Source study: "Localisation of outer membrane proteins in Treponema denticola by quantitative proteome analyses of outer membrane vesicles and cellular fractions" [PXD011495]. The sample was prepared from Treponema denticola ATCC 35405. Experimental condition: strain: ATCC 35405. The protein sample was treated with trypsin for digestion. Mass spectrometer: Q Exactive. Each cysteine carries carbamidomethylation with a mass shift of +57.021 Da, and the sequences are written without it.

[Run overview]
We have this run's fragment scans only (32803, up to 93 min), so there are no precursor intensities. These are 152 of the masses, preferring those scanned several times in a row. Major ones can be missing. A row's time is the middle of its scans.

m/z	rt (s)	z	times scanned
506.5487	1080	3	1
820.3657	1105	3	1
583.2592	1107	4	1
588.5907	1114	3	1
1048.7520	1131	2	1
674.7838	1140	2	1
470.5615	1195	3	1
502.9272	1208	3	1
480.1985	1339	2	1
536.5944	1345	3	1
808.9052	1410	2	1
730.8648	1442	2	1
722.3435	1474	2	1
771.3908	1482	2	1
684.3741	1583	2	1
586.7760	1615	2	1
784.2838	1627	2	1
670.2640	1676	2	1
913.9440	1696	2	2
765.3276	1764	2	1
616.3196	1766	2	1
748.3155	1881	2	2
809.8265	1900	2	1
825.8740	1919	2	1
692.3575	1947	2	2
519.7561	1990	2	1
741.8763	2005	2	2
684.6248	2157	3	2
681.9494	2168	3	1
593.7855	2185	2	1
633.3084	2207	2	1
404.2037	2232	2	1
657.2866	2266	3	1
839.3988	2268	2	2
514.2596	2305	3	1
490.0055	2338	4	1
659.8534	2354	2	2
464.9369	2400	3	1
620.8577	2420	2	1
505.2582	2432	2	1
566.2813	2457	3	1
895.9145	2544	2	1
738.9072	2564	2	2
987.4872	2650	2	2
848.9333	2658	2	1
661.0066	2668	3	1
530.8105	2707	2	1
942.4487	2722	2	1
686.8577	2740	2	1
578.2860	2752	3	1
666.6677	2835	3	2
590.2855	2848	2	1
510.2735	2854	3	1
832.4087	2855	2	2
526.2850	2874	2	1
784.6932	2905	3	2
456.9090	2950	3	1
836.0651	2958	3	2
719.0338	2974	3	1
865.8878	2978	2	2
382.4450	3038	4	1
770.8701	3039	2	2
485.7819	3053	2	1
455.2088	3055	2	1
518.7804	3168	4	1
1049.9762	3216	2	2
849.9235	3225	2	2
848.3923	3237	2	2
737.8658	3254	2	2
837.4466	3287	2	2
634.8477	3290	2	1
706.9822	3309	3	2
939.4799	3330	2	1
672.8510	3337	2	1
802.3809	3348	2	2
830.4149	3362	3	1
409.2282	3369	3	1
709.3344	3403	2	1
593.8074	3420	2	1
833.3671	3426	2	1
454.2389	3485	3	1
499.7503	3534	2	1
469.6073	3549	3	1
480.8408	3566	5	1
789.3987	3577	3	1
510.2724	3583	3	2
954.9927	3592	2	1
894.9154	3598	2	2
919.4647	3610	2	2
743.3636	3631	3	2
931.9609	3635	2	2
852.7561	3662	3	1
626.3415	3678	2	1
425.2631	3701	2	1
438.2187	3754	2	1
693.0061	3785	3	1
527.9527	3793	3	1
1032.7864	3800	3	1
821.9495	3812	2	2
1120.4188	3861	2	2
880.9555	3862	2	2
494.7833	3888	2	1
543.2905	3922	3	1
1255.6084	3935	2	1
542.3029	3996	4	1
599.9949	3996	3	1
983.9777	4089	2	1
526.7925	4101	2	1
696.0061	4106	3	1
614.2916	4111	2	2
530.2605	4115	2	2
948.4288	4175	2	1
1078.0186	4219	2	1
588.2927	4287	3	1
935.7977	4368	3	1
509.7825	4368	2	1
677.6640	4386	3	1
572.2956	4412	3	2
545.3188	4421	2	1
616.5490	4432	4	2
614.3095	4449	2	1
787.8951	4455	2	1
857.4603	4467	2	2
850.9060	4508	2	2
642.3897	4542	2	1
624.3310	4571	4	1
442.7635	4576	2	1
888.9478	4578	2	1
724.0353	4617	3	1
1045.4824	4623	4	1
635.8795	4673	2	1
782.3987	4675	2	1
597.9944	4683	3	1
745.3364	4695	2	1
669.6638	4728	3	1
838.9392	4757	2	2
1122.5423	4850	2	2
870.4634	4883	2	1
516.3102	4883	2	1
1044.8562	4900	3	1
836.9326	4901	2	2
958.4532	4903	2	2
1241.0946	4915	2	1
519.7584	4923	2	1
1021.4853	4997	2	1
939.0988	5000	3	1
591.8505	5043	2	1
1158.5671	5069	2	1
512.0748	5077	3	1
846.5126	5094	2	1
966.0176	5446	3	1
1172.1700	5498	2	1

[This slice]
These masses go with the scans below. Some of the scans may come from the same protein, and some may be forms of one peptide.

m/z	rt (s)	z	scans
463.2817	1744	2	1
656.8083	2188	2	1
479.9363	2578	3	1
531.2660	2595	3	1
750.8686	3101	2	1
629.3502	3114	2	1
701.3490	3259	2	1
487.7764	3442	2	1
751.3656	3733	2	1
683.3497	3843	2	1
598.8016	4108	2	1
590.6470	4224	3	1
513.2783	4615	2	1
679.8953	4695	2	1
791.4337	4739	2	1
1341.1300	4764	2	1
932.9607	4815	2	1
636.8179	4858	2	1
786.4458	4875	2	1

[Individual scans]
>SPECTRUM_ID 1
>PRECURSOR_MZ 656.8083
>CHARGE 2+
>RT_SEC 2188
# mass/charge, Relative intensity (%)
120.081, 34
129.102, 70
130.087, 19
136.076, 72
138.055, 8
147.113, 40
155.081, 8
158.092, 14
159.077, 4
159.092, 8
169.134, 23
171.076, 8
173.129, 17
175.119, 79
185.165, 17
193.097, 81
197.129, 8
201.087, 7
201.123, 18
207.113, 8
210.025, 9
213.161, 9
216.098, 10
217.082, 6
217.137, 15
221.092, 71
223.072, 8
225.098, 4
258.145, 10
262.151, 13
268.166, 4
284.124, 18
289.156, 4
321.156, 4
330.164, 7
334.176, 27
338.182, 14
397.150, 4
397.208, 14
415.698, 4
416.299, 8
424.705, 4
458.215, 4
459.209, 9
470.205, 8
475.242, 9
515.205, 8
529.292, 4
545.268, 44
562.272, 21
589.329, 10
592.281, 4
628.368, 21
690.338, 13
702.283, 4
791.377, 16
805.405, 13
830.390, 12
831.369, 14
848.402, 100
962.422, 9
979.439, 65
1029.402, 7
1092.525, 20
ID: GYLMGTQSHYR, 0.99
Protein: Peptidoglycan glycosyltransferase RodA (rodA, Q73N03)
Fragment matches: 175.119 [y1] | 338.182 [y2] | 475.242 [y3] | 562.272 [y4] | 690.338 [y5] | 791.377 [y6] | 848.402 [y7] | 424.705 [y7++] | 979.439 [y8] | 1092.525 [y9] | 221.092 [b2] | 334.176 [b3] | 158.092 [y1-NH3] | 321.156 [y2-NH3] | 458.215 [y3-NH3] | 830.390 [y7-H2O] | 831.369 [y7-NH3] | 415.698 [y7-H2O++] | 962.422 [y8-NH3] | 193.097 [a2] | 159.077 [int. GT] | 216.098 [int. QS] | 225.098 [int. SH] | 136.076 [imm(Y)]

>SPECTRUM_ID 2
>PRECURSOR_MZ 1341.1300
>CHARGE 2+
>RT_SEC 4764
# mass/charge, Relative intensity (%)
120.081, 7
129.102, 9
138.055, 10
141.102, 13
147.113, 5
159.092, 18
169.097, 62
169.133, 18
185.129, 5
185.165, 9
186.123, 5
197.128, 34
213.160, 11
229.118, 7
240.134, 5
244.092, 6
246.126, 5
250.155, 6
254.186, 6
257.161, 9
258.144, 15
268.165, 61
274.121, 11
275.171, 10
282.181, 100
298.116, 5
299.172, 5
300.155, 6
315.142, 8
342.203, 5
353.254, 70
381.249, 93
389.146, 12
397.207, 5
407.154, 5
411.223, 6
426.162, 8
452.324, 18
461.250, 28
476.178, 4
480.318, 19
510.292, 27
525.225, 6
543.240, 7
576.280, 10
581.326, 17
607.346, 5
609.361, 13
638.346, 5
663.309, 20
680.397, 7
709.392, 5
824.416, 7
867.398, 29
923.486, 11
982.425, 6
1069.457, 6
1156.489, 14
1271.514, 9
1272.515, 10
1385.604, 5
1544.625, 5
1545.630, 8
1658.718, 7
ID: unknown

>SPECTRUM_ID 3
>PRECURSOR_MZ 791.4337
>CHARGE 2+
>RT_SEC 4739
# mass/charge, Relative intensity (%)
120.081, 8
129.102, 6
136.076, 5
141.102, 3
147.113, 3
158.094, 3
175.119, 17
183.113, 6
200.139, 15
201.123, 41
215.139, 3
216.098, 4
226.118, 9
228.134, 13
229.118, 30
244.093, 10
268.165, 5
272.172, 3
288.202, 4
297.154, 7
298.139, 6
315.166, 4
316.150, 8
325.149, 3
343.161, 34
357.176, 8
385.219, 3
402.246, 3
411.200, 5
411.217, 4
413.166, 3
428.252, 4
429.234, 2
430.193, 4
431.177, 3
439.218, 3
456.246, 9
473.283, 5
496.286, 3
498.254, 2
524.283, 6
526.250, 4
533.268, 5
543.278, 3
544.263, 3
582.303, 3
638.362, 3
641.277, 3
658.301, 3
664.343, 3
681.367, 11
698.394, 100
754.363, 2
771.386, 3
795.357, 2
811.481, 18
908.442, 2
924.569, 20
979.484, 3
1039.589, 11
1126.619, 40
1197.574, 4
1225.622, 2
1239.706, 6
ID: DLNISDLIPQANIR, 0.99
Protein: Uncharacterized protein (TDE_0314, Q73QX9)
Fragment matches: 175.119 [y1] | 288.202 [y2] | 402.246 [y3] | 473.283 [y4] | 698.394 [y6] | 811.481 [y7] | 924.569 [y8] | 1039.589 [y9] | 1126.619 [y10] | 1239.706 [y11] | 229.118 [b2] | 343.161 [b3] | 456.246 [b4] | 543.278 [b5] | 658.301 [b6] | 771.386 [b7] | 158.094 [y1-NH3] | 385.219 [y3-NH3] | 681.367 [y6-NH3] | 325.149 [b3-H2O] | 439.218 [b4-NH3] | 526.250 [b5-NH3] | 641.277 [b6-NH3] | 754.363 [b7-NH3] | 201.123 [a2] | 315.166 [a3] | 428.252 [a4] | 200.139 [int. LN-CO] | 226.118 [int. PQ] | 228.134 [int. LN] | 297.154 [int. PQA] | 298.139 [int. ISD-H2O] | 316.150 [int. ISD] | 411.200 [int. PQAN] | 429.234 [int. ISDL] | 430.193 [int. NISD] | 524.283 [int. PQANI]

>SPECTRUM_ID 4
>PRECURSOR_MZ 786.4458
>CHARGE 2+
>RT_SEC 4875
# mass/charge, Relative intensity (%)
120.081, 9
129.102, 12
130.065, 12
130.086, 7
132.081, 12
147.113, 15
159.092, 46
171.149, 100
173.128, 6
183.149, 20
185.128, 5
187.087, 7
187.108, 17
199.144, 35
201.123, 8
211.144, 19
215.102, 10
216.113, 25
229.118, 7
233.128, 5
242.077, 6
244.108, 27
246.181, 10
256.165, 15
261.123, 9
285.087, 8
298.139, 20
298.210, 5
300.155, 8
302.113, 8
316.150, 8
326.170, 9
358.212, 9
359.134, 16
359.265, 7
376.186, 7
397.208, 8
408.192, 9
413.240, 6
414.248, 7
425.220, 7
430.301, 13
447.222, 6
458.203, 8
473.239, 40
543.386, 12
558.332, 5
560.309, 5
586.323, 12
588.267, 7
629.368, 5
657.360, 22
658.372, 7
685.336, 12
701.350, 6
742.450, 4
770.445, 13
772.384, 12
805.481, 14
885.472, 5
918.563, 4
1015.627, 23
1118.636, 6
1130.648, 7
ID: VVGWDPLFDLALVK, 0.99
Protein: Trypsin domain/PDZ domain protein (TDE_1343, Q73N13)
Fragment matches: 147.113 [y1] | 246.181 [y2] | 359.265 [y3] | 430.301 [y4] | 543.386 [y5] | 805.481 [y7] | 918.563 [y8] | 1015.627 [y9] | 1130.648 [y10] | 199.144 [b2] | 256.165 [b3] | 129.102 [y1-H2O] | 130.086 [y1-NH3] | 171.149 [a2] | 298.210 [int. LAL] | 300.155 [int. DLA] | 326.170 [int. DPL] | 358.212 [int. PLF] | 359.134 [int. GWD] | 376.186 [int. LFD] | 413.240 [int. DLAL] | 447.222 [int. FDLA] | 458.203 [int. VGWD] | 473.239 [int. DPLF] | 586.323 [int. PLFDL] | 657.360 [int. PLFDLA] | 120.081 [imm(F)] | 159.092 [imm(W)]

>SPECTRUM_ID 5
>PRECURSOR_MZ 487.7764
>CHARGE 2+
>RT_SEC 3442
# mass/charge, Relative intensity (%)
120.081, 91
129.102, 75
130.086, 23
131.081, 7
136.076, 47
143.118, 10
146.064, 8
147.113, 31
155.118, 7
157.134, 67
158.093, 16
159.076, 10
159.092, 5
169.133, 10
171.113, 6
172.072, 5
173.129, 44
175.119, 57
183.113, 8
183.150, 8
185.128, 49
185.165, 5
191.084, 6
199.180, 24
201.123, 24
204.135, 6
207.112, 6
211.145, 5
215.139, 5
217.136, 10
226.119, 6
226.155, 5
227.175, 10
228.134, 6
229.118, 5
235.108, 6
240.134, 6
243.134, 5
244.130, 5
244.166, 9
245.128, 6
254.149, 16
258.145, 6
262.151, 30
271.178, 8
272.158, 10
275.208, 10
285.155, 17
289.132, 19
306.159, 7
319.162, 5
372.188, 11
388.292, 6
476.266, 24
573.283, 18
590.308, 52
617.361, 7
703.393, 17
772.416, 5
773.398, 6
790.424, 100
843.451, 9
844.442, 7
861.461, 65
ID: IASLNGLMR, 0.99
Protein: Uncharacterized protein (TDE_0314, Q73QX9)
Fragment matches: 175.119 [y1] | 306.159 [y2] | 476.266 [y4] | 590.308 [y5] | 703.393 [y6] | 790.424 [y7] | 861.461 [y8] | 185.128 [b2] | 272.158 [b3] | 158.093 [y1-NH3] | 289.132 [y2-NH3] | 573.283 [y5-NH3] | 772.416 [y7-H2O] | 773.398 [y7-NH3] | 843.451 [y8-H2O] | 844.442 [y8-NH3] | 254.149 [b3-H2O] | 157.134 [a2] | 244.166 [a3] | 131.081 [int. AS-CO] | 143.118 [int. GL-CO] | 159.076 [int. AS] | 171.113 [int. GL] | 172.072 [int. NG] | 173.129 [int. SL-CO] | 183.113 [int. SL-H2O] | 201.123 [int. SL] | 228.134 [int. LN] | 285.155 [int. LNG] | 372.188 [int. SLNG]

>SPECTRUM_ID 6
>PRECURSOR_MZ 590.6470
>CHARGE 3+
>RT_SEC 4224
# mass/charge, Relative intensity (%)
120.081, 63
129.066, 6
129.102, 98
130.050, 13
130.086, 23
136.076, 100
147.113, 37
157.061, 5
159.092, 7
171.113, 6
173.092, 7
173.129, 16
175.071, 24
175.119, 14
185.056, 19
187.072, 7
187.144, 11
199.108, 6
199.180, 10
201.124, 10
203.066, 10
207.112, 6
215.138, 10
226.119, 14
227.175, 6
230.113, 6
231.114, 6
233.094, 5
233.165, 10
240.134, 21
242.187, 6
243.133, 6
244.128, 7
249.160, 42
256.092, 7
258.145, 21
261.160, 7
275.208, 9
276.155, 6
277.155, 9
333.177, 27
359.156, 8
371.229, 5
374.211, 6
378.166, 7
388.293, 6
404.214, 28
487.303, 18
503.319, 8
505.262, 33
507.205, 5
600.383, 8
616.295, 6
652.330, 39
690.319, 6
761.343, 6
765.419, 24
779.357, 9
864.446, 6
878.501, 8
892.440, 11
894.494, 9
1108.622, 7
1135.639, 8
ID: IYDDKGSLLLFTAGEK, 0.99
Protein: Cysteine protease domain, YopT-type (TDE_0594, Q73Q50)
Fragment matches: 147.113 [y1] | 276.155 [y2] | 333.177 [y3] | 404.214 [y4] | 505.262 [y5] | 652.330 [y6] | 765.419 [y7] | 878.501 [y8] | 1135.639 [y11] | 277.155 [b2] | 507.205 [b4] | 779.357 [b7] | 892.440 [b8] | 129.102 [y1-H2O] | 130.086 [y1-NH3] | 258.145 [y2-H2O] | 244.128 [y5-H2O++] | 374.211 [y7-H2O++] | 761.343 [b7-H2O] | 249.160 [a2] | 864.446 [a8] | 129.066 [int. AG] | 173.092 [int. TA] | 173.129 [int. SL-CO] | 187.072 [int. GE] | 199.180 [int. LL-CO] | 201.124 [int. SL] | 227.175 [int. LL] | 230.113 [int. TAG] | 233.165 [int. LF-CO] | 261.160 [int. LF] | 359.156 [int. DDK] | 371.229 [int. GSLL] | 120.081 [imm(F)] | 136.076 [imm(Y)]

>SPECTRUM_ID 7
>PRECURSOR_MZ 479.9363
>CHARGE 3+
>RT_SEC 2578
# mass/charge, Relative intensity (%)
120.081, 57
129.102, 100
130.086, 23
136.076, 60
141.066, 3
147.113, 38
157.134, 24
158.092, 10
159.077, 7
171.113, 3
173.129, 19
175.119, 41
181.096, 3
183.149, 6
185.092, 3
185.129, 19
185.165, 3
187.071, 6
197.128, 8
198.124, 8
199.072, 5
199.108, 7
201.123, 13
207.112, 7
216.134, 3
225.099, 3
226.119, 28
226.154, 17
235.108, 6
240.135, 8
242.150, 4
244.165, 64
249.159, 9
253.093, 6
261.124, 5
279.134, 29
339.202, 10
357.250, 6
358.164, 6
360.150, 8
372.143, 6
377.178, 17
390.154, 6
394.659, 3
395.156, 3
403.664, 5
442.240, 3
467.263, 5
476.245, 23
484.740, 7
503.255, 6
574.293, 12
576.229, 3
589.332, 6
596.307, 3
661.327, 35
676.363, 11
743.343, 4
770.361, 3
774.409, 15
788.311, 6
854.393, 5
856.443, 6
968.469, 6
ID: IPQLQEKEDIPK, 0.90
Protein: Cysteine protease domain, YopT-type (TDE_0594, Q73Q50)
Fragment matches: 147.113 [y1] | 244.165 [y2] | 357.250 [y3] | 442.240 [y11+++] | 339.202 [b3] | 129.102 [y1-H2O] | 130.086 [y1-NH3] | 226.154 [y2-H2O] | 183.149 [a2]

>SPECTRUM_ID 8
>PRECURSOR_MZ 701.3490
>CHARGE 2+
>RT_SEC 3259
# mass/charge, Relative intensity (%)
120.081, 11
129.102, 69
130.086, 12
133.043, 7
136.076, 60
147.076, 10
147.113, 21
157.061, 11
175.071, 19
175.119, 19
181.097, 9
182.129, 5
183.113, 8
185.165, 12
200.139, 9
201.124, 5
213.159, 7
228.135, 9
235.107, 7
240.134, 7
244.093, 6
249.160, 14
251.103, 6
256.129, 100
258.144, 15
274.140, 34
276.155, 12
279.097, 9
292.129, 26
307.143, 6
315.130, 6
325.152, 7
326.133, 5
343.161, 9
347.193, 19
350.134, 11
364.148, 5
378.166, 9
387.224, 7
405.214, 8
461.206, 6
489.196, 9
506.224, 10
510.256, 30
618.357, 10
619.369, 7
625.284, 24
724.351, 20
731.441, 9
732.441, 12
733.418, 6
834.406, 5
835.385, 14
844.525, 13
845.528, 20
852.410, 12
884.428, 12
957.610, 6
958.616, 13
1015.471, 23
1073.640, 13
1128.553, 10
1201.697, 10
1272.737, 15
ID: SSVLYQVDYAEK, 0.99
Protein: Trypsin domain/PDZ domain protein (TDE_1343, Q73N13)
Fragment matches: 147.113 [y1] | 276.155 [y2] | 347.193 [y3] | 510.256 [y4] | 625.284 [y5] | 724.351 [y6] | 852.410 [y7] | 1015.471 [y8] | 1128.553 [y9] | 175.071 [b2] | 274.140 [b3] | 387.224 [b4] | 129.102 [y1-H2O] | 130.086 [y1-NH3] | 258.144 [y2-H2O] | 834.406 [y7-H2O] | 835.385 [y7-NH3] | 157.061 [b2-H2O] | 256.129 [b3-H2O] | 147.076 [a2] | 185.165 [int. VL-CO] | 213.159 [int. VL] | 228.135 [int. QV] | 235.107 [int. YA] | 251.103 [int. DY-CO] | 279.097 [int. DY] | 292.129 [int. YQ] | 343.161 [int. QVD] | 350.134 [int. DYA] | 364.148 [int. YAE] | 378.166 [int. VDY] | 405.214 [int. LYQ] | 506.224 [int. YQVD] | 136.076 [imm(Y)]
Looks chimeric with: KAQDILITTIQR/2 at m/z 700.42, with 175.119 [y1] | 200.139 [b2] | 618.357 [y5] | 731.441 [y6] | 844.525 [y7] | 957.610 [y8]

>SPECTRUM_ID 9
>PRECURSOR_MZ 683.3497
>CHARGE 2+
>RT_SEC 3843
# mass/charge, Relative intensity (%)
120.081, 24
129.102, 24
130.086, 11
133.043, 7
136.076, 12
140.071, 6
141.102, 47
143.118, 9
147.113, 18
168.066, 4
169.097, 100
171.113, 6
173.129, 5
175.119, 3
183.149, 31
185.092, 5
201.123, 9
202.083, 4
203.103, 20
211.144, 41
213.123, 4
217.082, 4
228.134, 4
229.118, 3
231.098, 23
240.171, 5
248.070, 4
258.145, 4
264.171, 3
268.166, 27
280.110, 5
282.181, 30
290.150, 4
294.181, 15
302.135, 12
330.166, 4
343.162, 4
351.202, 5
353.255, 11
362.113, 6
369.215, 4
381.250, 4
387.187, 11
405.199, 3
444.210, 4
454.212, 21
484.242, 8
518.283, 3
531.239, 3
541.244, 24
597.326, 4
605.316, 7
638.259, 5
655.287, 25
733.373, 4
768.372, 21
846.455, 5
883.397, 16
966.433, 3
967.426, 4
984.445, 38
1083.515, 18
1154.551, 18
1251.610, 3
ID: TEAAFLQSIEEK, 0.99
Protein: Trypsin domain/PDZ domain protein (TDE_1343, Q73N13)
Fragment matches: 147.113 [y1] | 405.199 [y3] | 518.283 [y4] | 605.316 [y5] | 733.373 [y6] | 846.455 [y7] | 231.098 [b2] | 302.135 [b3] | 129.102 [y1-H2O] | 130.086 [y1-NH3] | 258.145 [y2-H2O] | 387.187 [y3-H2O] | 203.103 [a2] | 120.081 [imm(F)]
Looks chimeric with: LPAVTDINSCFK/2 at m/z 682.85, with 211.144 [b2] | 282.181 [b3] | 294.181 [y2] | 381.250 [b4] | 454.212 [y3] | 541.244 [y4] | 597.326 [b6] | 655.287 [y5] | 768.372 [y6] | 883.397 [y7] | 984.445 [y8] | 1083.515 [y9] | 1154.551 [y10] | 1251.610 [y11]

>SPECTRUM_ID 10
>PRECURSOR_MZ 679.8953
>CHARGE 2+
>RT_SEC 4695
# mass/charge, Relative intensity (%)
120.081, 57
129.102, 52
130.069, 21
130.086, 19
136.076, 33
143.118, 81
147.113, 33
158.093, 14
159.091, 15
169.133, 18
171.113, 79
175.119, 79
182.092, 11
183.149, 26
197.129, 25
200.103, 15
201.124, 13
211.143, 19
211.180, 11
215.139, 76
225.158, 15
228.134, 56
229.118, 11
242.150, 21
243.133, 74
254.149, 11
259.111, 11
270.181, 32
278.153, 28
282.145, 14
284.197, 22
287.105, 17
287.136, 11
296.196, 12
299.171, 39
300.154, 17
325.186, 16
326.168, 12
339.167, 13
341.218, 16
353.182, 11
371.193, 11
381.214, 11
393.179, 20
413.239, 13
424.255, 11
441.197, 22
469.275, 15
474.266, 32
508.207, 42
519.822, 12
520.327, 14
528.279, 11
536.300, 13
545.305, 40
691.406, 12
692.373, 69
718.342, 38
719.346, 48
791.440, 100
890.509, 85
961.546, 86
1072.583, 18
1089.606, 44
ID: GLVQAVVFAGLER, 0.99
Protein: Trypsin domain/PDZ domain protein (TDE_1343, Q73N13)
Fragment matches: 175.119 [y1] | 474.266 [y4] | 545.305 [y5] | 692.373 [y6] | 791.440 [y7] | 890.509 [y8] | 961.546 [y9] | 1089.606 [y10] | 171.113 [b2] | 270.181 [b3] | 469.275 [b5] | 158.093 [y1-NH3] | 287.136 [y2-NH3] | 528.279 [y5-NH3] | 1072.583 [y10-NH3] | 536.300 [y10-H2O++] | 381.214 [b4-NH3] | 143.118 [a2] | 200.103 [int. QA] | 215.139 [int. LE-CO] | 228.134 [int. VQ] | 242.150 [int. AGL] | 243.133 [int. LE] | 282.145 [int. GLE-H2O] | 299.171 [int. VQA] | 300.154 [int. GLE] | 341.218 [int. LVQ] | 371.193 [int. AGLE] | 120.081 [imm(F)]

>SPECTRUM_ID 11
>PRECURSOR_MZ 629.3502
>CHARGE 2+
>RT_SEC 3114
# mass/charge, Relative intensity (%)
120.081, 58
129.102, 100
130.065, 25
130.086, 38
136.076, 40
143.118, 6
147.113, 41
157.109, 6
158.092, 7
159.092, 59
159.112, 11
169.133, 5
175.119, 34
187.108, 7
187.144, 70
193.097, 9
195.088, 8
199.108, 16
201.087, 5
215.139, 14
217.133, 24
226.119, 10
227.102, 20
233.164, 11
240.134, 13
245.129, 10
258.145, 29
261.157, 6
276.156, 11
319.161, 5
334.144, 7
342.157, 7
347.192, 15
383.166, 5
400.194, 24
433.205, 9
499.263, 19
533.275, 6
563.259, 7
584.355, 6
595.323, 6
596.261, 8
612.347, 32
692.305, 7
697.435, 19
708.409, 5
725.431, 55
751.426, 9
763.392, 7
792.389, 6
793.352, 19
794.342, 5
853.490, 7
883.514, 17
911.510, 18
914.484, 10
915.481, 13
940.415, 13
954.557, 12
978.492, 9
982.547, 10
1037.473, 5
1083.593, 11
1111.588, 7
ID: RQDVILWAEK, 0.99
Protein: TPR domain protein (TDE_1264, Q73N91)
Fragment matches: 147.113 [y1] | 276.156 [y2] | 347.192 [y3] | 533.275 [y4] | 400.194 [b3] | 499.263 [b4] | 612.347 [b5] | 725.431 [b6] | 911.510 [b7] | 982.547 [b8] | 1111.588 [b9] | 129.102 [y1-H2O] | 130.086 [y1-NH3] | 258.145 [y2-H2O] | 1083.593 [y9-H2O] | 383.166 [b3-NH3] | 595.323 [b5-NH3] | 708.409 [b6-NH3] | 584.355 [a5] | 697.435 [a6] | 883.514 [a7] | 954.557 [a8] | 159.092 [imm(W)]

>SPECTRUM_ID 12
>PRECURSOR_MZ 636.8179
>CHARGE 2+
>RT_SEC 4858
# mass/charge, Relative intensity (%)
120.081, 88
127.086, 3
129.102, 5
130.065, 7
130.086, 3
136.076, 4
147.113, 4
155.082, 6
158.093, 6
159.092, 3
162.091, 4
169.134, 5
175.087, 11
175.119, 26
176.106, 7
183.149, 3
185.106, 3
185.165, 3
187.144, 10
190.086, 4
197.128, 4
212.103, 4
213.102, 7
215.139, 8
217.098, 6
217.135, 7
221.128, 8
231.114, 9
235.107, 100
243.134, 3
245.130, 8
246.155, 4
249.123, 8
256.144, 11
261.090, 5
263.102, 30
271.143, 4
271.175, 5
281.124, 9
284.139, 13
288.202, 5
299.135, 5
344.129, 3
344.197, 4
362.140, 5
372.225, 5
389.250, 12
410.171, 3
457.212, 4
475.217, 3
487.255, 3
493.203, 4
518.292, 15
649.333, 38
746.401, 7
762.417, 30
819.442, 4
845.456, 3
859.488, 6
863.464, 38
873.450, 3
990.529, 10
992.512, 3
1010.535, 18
ID: DFFTLMETIR, 0.99
Protein: Uncharacterized protein (TDE_0314, Q73QX9)
Fragment matches: 175.119 [y1] | 288.202 [y2] | 389.250 [y3] | 518.292 [y4] | 649.333 [y5] | 762.417 [y6] | 863.464 [y7] | 1010.535 [y8] | 263.102 [b2] | 410.171 [b3] | 158.093 [y1-NH3] | 271.175 [y2-NH3] | 372.225 [y3-NH3] | 845.456 [y7-H2O] | 493.203 [b4-H2O] | 235.107 [a2] | 187.144 [int. TL-CO] | 197.128 [int. TL-H2O] | 215.139 [int. TL] | 217.135 [int. LM-CO] | 221.128 [int. FT-CO] | 231.114 [int. FT-H2O] | 245.130 [int. LM] | 249.123 [int. FT] | 261.090 [int. ME] | 344.129 [int. MET-H2O] | 362.140 [int. MET] | 120.081 [imm(F)]

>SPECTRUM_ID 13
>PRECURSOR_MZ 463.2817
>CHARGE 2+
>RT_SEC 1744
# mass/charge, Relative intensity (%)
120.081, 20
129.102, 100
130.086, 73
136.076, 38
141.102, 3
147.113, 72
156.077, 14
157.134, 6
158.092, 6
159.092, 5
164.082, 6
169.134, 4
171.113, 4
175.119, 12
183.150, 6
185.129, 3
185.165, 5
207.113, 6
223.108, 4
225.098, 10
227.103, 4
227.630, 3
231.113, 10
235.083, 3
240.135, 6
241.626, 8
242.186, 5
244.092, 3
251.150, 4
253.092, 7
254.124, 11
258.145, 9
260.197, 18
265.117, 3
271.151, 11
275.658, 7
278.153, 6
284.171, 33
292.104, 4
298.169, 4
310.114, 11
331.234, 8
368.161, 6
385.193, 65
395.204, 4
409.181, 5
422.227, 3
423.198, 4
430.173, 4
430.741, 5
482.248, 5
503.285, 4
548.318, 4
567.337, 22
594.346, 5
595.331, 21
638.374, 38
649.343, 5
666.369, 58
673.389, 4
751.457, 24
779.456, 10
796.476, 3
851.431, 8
ID: NRNPIALK, 0.99
Protein: TPR domain protein (TDE_1264, Q73N91)
Fragment matches: 147.113 [y1] | 260.197 [y2] | 331.234 [y3] | 271.151 [b2] | 385.193 [b3] | 482.248 [b4] | 241.626 [b4++] | 595.331 [b5] | 298.169 [b5++] | 666.369 [b6] | 779.456 [b7] | 129.102 [y1-H2O] | 130.086 [y1-NH3] | 242.186 [y2-H2O] | 254.124 [b2-NH3] | 649.343 [b6-NH3] | 567.337 [a5] | 638.374 [a6] | 751.457 [a7] | 157.134 [int. IA-CO] | 185.129 [int. IA]

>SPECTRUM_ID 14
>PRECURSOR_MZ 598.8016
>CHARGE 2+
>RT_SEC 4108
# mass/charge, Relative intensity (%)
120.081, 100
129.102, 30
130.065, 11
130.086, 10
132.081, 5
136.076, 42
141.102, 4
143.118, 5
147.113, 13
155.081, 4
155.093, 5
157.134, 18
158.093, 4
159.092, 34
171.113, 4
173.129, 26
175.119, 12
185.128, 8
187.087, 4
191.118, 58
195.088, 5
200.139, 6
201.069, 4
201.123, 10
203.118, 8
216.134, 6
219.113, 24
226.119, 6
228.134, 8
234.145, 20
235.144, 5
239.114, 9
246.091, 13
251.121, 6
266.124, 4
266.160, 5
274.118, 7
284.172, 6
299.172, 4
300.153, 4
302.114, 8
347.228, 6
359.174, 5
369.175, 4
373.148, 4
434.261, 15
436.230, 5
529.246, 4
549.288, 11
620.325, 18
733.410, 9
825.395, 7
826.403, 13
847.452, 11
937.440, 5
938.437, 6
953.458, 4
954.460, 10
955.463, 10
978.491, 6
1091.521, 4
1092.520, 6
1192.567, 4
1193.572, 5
ID: AFMNLADSLSK, 0.99
Protein: TPR domain protein (TDE_1264, Q73N91)
Fragment matches: 147.113 [y1] | 234.145 [y2] | 347.228 [y3] | 434.261 [y4] | 549.288 [y5] | 620.325 [y6] | 733.410 [y7] | 847.452 [y8] | 978.491 [y9] | 219.113 [b2] | 129.102 [y1-H2O] | 130.086 [y1-NH3] | 216.134 [y2-H2O] | 191.118 [a2] | 173.129 [int. SL-CO] | 200.139 [int. NL-CO] | 201.123 [int. SL] | 228.134 [int. NL] | 246.091 [int. MN] | 299.172 [int. NLA] | 359.174 [int. MNL] | 120.081 [imm(F)]
Looks chimeric with: IADWLTHQGGFQGGFR/3 at m/z 597.30, with 175.119 [y1] | 185.128 [b2] | 300.153 [b3] | 436.230 [y4] | 825.395 [y8] | 953.458 [y9]

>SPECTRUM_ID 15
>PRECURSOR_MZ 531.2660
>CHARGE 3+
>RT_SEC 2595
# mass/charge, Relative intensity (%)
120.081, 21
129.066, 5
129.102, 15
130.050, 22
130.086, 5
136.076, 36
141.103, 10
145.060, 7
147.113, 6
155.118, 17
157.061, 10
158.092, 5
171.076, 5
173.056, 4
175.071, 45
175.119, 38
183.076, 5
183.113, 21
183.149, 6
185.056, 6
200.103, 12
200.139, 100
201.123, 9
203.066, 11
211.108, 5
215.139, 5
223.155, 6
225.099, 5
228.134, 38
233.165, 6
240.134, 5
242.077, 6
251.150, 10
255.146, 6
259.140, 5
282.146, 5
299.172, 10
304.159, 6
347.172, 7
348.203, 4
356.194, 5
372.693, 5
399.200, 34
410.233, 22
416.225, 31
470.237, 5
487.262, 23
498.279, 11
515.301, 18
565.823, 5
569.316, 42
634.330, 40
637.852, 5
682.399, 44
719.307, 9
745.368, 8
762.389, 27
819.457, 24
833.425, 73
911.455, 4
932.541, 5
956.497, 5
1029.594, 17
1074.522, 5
ID: none found
Some peaks fit a peptide that may have been co-isolated: NIAQFAPGSR/2 at m/z 530.78, with 175.119 [y1] | 228.134 [b2] | 299.172 [b3] | 416.225 [y4] | 487.262 [y5] | 634.330 [y6] | 762.389 [y7] | 833.425 [y8]

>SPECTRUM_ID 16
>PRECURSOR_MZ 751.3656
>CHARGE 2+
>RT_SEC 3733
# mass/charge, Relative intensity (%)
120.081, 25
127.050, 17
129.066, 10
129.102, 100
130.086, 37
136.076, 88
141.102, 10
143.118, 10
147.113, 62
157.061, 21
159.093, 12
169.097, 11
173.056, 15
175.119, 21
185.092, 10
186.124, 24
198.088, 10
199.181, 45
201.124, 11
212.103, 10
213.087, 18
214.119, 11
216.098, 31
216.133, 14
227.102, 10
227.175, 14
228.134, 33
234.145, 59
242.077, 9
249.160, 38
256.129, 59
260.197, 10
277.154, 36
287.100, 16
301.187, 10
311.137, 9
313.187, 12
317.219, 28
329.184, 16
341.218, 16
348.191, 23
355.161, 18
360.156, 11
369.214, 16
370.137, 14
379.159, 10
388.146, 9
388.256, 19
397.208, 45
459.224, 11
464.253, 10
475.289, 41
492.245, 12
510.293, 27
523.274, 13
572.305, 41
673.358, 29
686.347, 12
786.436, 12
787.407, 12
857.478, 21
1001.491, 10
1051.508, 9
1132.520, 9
ID: N(+0.98)GNTEQALYLYSK, 0.95
Protein: TPR domain protein (TDE_1264, Q73N91)
Fragment matches: 147.113 [y1] | 234.145 [y2] | 397.208 [y3] | 510.293 [y4] | 673.358 [y5] | 786.436 [y6] | 857.478 [y7] | 173.056 [b2] | 287.100 [b3] | 388.146 [b4] | 129.102 [y1-H2O] | 130.086 [y1-NH3] | 216.133 [y2-H2O] | 370.137 [b4-H2O] | 313.187 [int. QAL] | 348.191 [int. ALY] | 136.076 [imm(Y)]

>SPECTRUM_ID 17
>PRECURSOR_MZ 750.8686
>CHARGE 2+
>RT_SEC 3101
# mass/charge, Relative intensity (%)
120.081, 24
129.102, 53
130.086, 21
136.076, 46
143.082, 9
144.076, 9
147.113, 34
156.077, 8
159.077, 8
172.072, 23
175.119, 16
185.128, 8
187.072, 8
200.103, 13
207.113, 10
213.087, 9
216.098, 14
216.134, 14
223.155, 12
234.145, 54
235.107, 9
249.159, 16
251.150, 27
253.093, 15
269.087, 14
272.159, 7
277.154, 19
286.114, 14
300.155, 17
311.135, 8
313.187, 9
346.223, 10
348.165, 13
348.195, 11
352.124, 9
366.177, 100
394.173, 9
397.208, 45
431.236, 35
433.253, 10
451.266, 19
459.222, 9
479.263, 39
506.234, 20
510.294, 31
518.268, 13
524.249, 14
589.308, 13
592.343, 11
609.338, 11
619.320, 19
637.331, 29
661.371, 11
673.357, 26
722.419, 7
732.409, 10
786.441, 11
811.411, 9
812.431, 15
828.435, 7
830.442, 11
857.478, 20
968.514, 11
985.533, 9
Compared with scan 16, this peptide measures about 0.99 Da lighter. Recurring here: scan 16's y1, y2, y3, y4, y5, y6 and y7. Moved by the same mass: scan 16's b3 to 286.114.
ID: NGNTEQALYLYSK, 0.99
Protein: TPR domain protein (TDE_1264, Q73N91)
Fragment matches: 147.113 [y1] | 234.145 [y2] | 397.208 [y3] | 510.294 [y4] | 673.357 [y5] | 786.441 [y6] | 857.478 [y7] | 985.533 [y8] | 172.072 [b2] | 286.114 [b3] | 129.102 [y1-H2O] | 130.086 [y1-NH3] | 216.134 [y2-H2O] | 968.514 [y8-NH3] | 269.087 [b3-NH3] | 144.076 [a2] | 313.187 [int. QAL] | 348.195 [int. ALY] | 136.076 [imm(Y)]

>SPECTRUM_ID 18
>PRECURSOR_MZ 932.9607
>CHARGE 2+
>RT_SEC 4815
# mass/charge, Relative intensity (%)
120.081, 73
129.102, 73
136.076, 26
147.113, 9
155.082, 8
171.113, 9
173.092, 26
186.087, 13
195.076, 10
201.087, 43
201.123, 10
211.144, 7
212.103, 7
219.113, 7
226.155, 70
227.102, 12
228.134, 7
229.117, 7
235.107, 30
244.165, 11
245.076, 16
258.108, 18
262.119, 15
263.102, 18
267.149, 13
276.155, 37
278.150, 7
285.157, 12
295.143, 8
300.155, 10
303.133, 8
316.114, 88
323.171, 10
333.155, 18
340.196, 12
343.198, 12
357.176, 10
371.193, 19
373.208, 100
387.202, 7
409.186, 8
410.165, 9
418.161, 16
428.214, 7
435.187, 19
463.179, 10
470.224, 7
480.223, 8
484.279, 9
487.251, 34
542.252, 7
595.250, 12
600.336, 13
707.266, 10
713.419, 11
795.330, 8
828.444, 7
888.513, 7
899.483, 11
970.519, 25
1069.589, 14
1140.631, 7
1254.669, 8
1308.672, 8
ID: none found

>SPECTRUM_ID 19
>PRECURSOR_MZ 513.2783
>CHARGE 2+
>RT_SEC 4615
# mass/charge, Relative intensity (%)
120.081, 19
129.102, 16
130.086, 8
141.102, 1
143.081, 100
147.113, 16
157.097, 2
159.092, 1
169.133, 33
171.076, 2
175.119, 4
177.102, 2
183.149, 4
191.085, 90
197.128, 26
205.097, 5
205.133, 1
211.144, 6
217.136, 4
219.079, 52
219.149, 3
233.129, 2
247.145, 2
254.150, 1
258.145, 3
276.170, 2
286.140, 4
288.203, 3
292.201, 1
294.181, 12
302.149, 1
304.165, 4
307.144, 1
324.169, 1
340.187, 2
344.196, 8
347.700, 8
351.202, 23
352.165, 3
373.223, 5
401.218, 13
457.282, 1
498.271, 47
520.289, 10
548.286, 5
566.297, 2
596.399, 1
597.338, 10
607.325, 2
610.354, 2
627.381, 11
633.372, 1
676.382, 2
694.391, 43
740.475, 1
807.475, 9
ID: SMLPVFGFK, 0.99
Protein: Trypsin domain/PDZ domain protein (TDE_1343, Q73N13)
Fragment matches: 147.113 [y1] | 294.181 [y2] | 351.202 [y3] | 498.271 [y4] | 597.338 [y5] | 694.391 [y6] | 347.700 [y6++] | 807.475 [y7] | 219.079 [b2] | 129.102 [y1-H2O] | 130.086 [y1-NH3] | 276.170 [y2-H2O] | 191.085 [a2] | 304.165 [a3] | 169.133 [int. PV-CO] | 177.102 [int. FG-CO] | 183.149 [int. LP-CO] | 197.128 [int. PV] | 205.097 [int. FG] | 211.144 [int. LP] | 219.149 [int. VF-CO] | 247.145 [int. VF] | 344.196 [int. PVF] | 352.165 [int. FGF] | 401.218 [int. PVFG] | 457.282 [int. LPVF] | 548.286 [int. PVFGF] | 120.081 [imm(F)]

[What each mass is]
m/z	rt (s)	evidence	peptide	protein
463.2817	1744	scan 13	NRNPIALK	TPR domain protein (Q73N91)
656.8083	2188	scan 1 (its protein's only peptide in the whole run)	GYLMGTQSHYR	rodA (rests on one peptide)
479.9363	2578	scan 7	IPQLQEKEDIPK	Cysteine protease domain, YopT-type (Q73Q50)
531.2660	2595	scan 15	not assigned	-
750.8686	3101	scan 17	NGNTEQALYLYSK	TPR domain protein (Q73N91)
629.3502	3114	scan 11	RQDVILWAEK	TPR domain protein (Q73N91)
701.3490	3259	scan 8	SSVLYQVDYAEK	Trypsin domain/PDZ domain protein (Q73N13)
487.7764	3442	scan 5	IASLNGLMR	Uncharacterized protein (Q73QX9)
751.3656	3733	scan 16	N(+0.98)GNTEQALYLYSK	TPR domain protein (Q73N91)
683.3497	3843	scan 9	TEAAFLQSIEEK	Trypsin domain/PDZ domain protein (Q73N13)
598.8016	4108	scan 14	AFMNLADSLSK	TPR domain protein (Q73N91)
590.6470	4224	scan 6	IYDDKGSLLLFTAGEK	Cysteine protease domain, YopT-type (Q73Q50)
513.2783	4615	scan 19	SMLPVFGFK	Trypsin domain/PDZ domain protein (Q73N13)
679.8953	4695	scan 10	GLVQAVVFAGLER	Trypsin domain/PDZ domain protein (Q73N13)
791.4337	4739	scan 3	DLNISDLIPQANIR	Uncharacterized protein (Q73QX9)
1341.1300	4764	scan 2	not assigned	-
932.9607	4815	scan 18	not assigned	-
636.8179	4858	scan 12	DFFTLMETIR	Uncharacterized protein (Q73QX9)
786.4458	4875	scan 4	VVGWDPLFDLALVK	Trypsin domain/PDZ domain protein (Q73N13)

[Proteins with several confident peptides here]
- Scans 3, 5 and 12: 3 peptides of Uncharacterized protein (TDE_0314, Q73QX9). These scans cover residues 71-80, 118-126 and 161-174 of its 250 residues.
- Scans 4, 8, 9, 10 and 19: 5 peptides of Trypsin domain/PDZ domain protein (TDE_1343, Q73N13). These scans cover residues 7-18, 56-67, 208-221, 296-308 and 451-459 of its 536 residues.
- Scans 6 and 7: 2 peptides of Cysteine protease domain, YopT-type (TDE_0594, Q73Q50). These scans cover residues 106-117 and 152-167 of its 264 residues.
- Scans 11, 13, 14, 16 and 17: 4 peptides of TPR domain protein (TDE_1264, Q73N91). These scans cover residues 244-251, 310-319 and 325-348 of its 374 residues.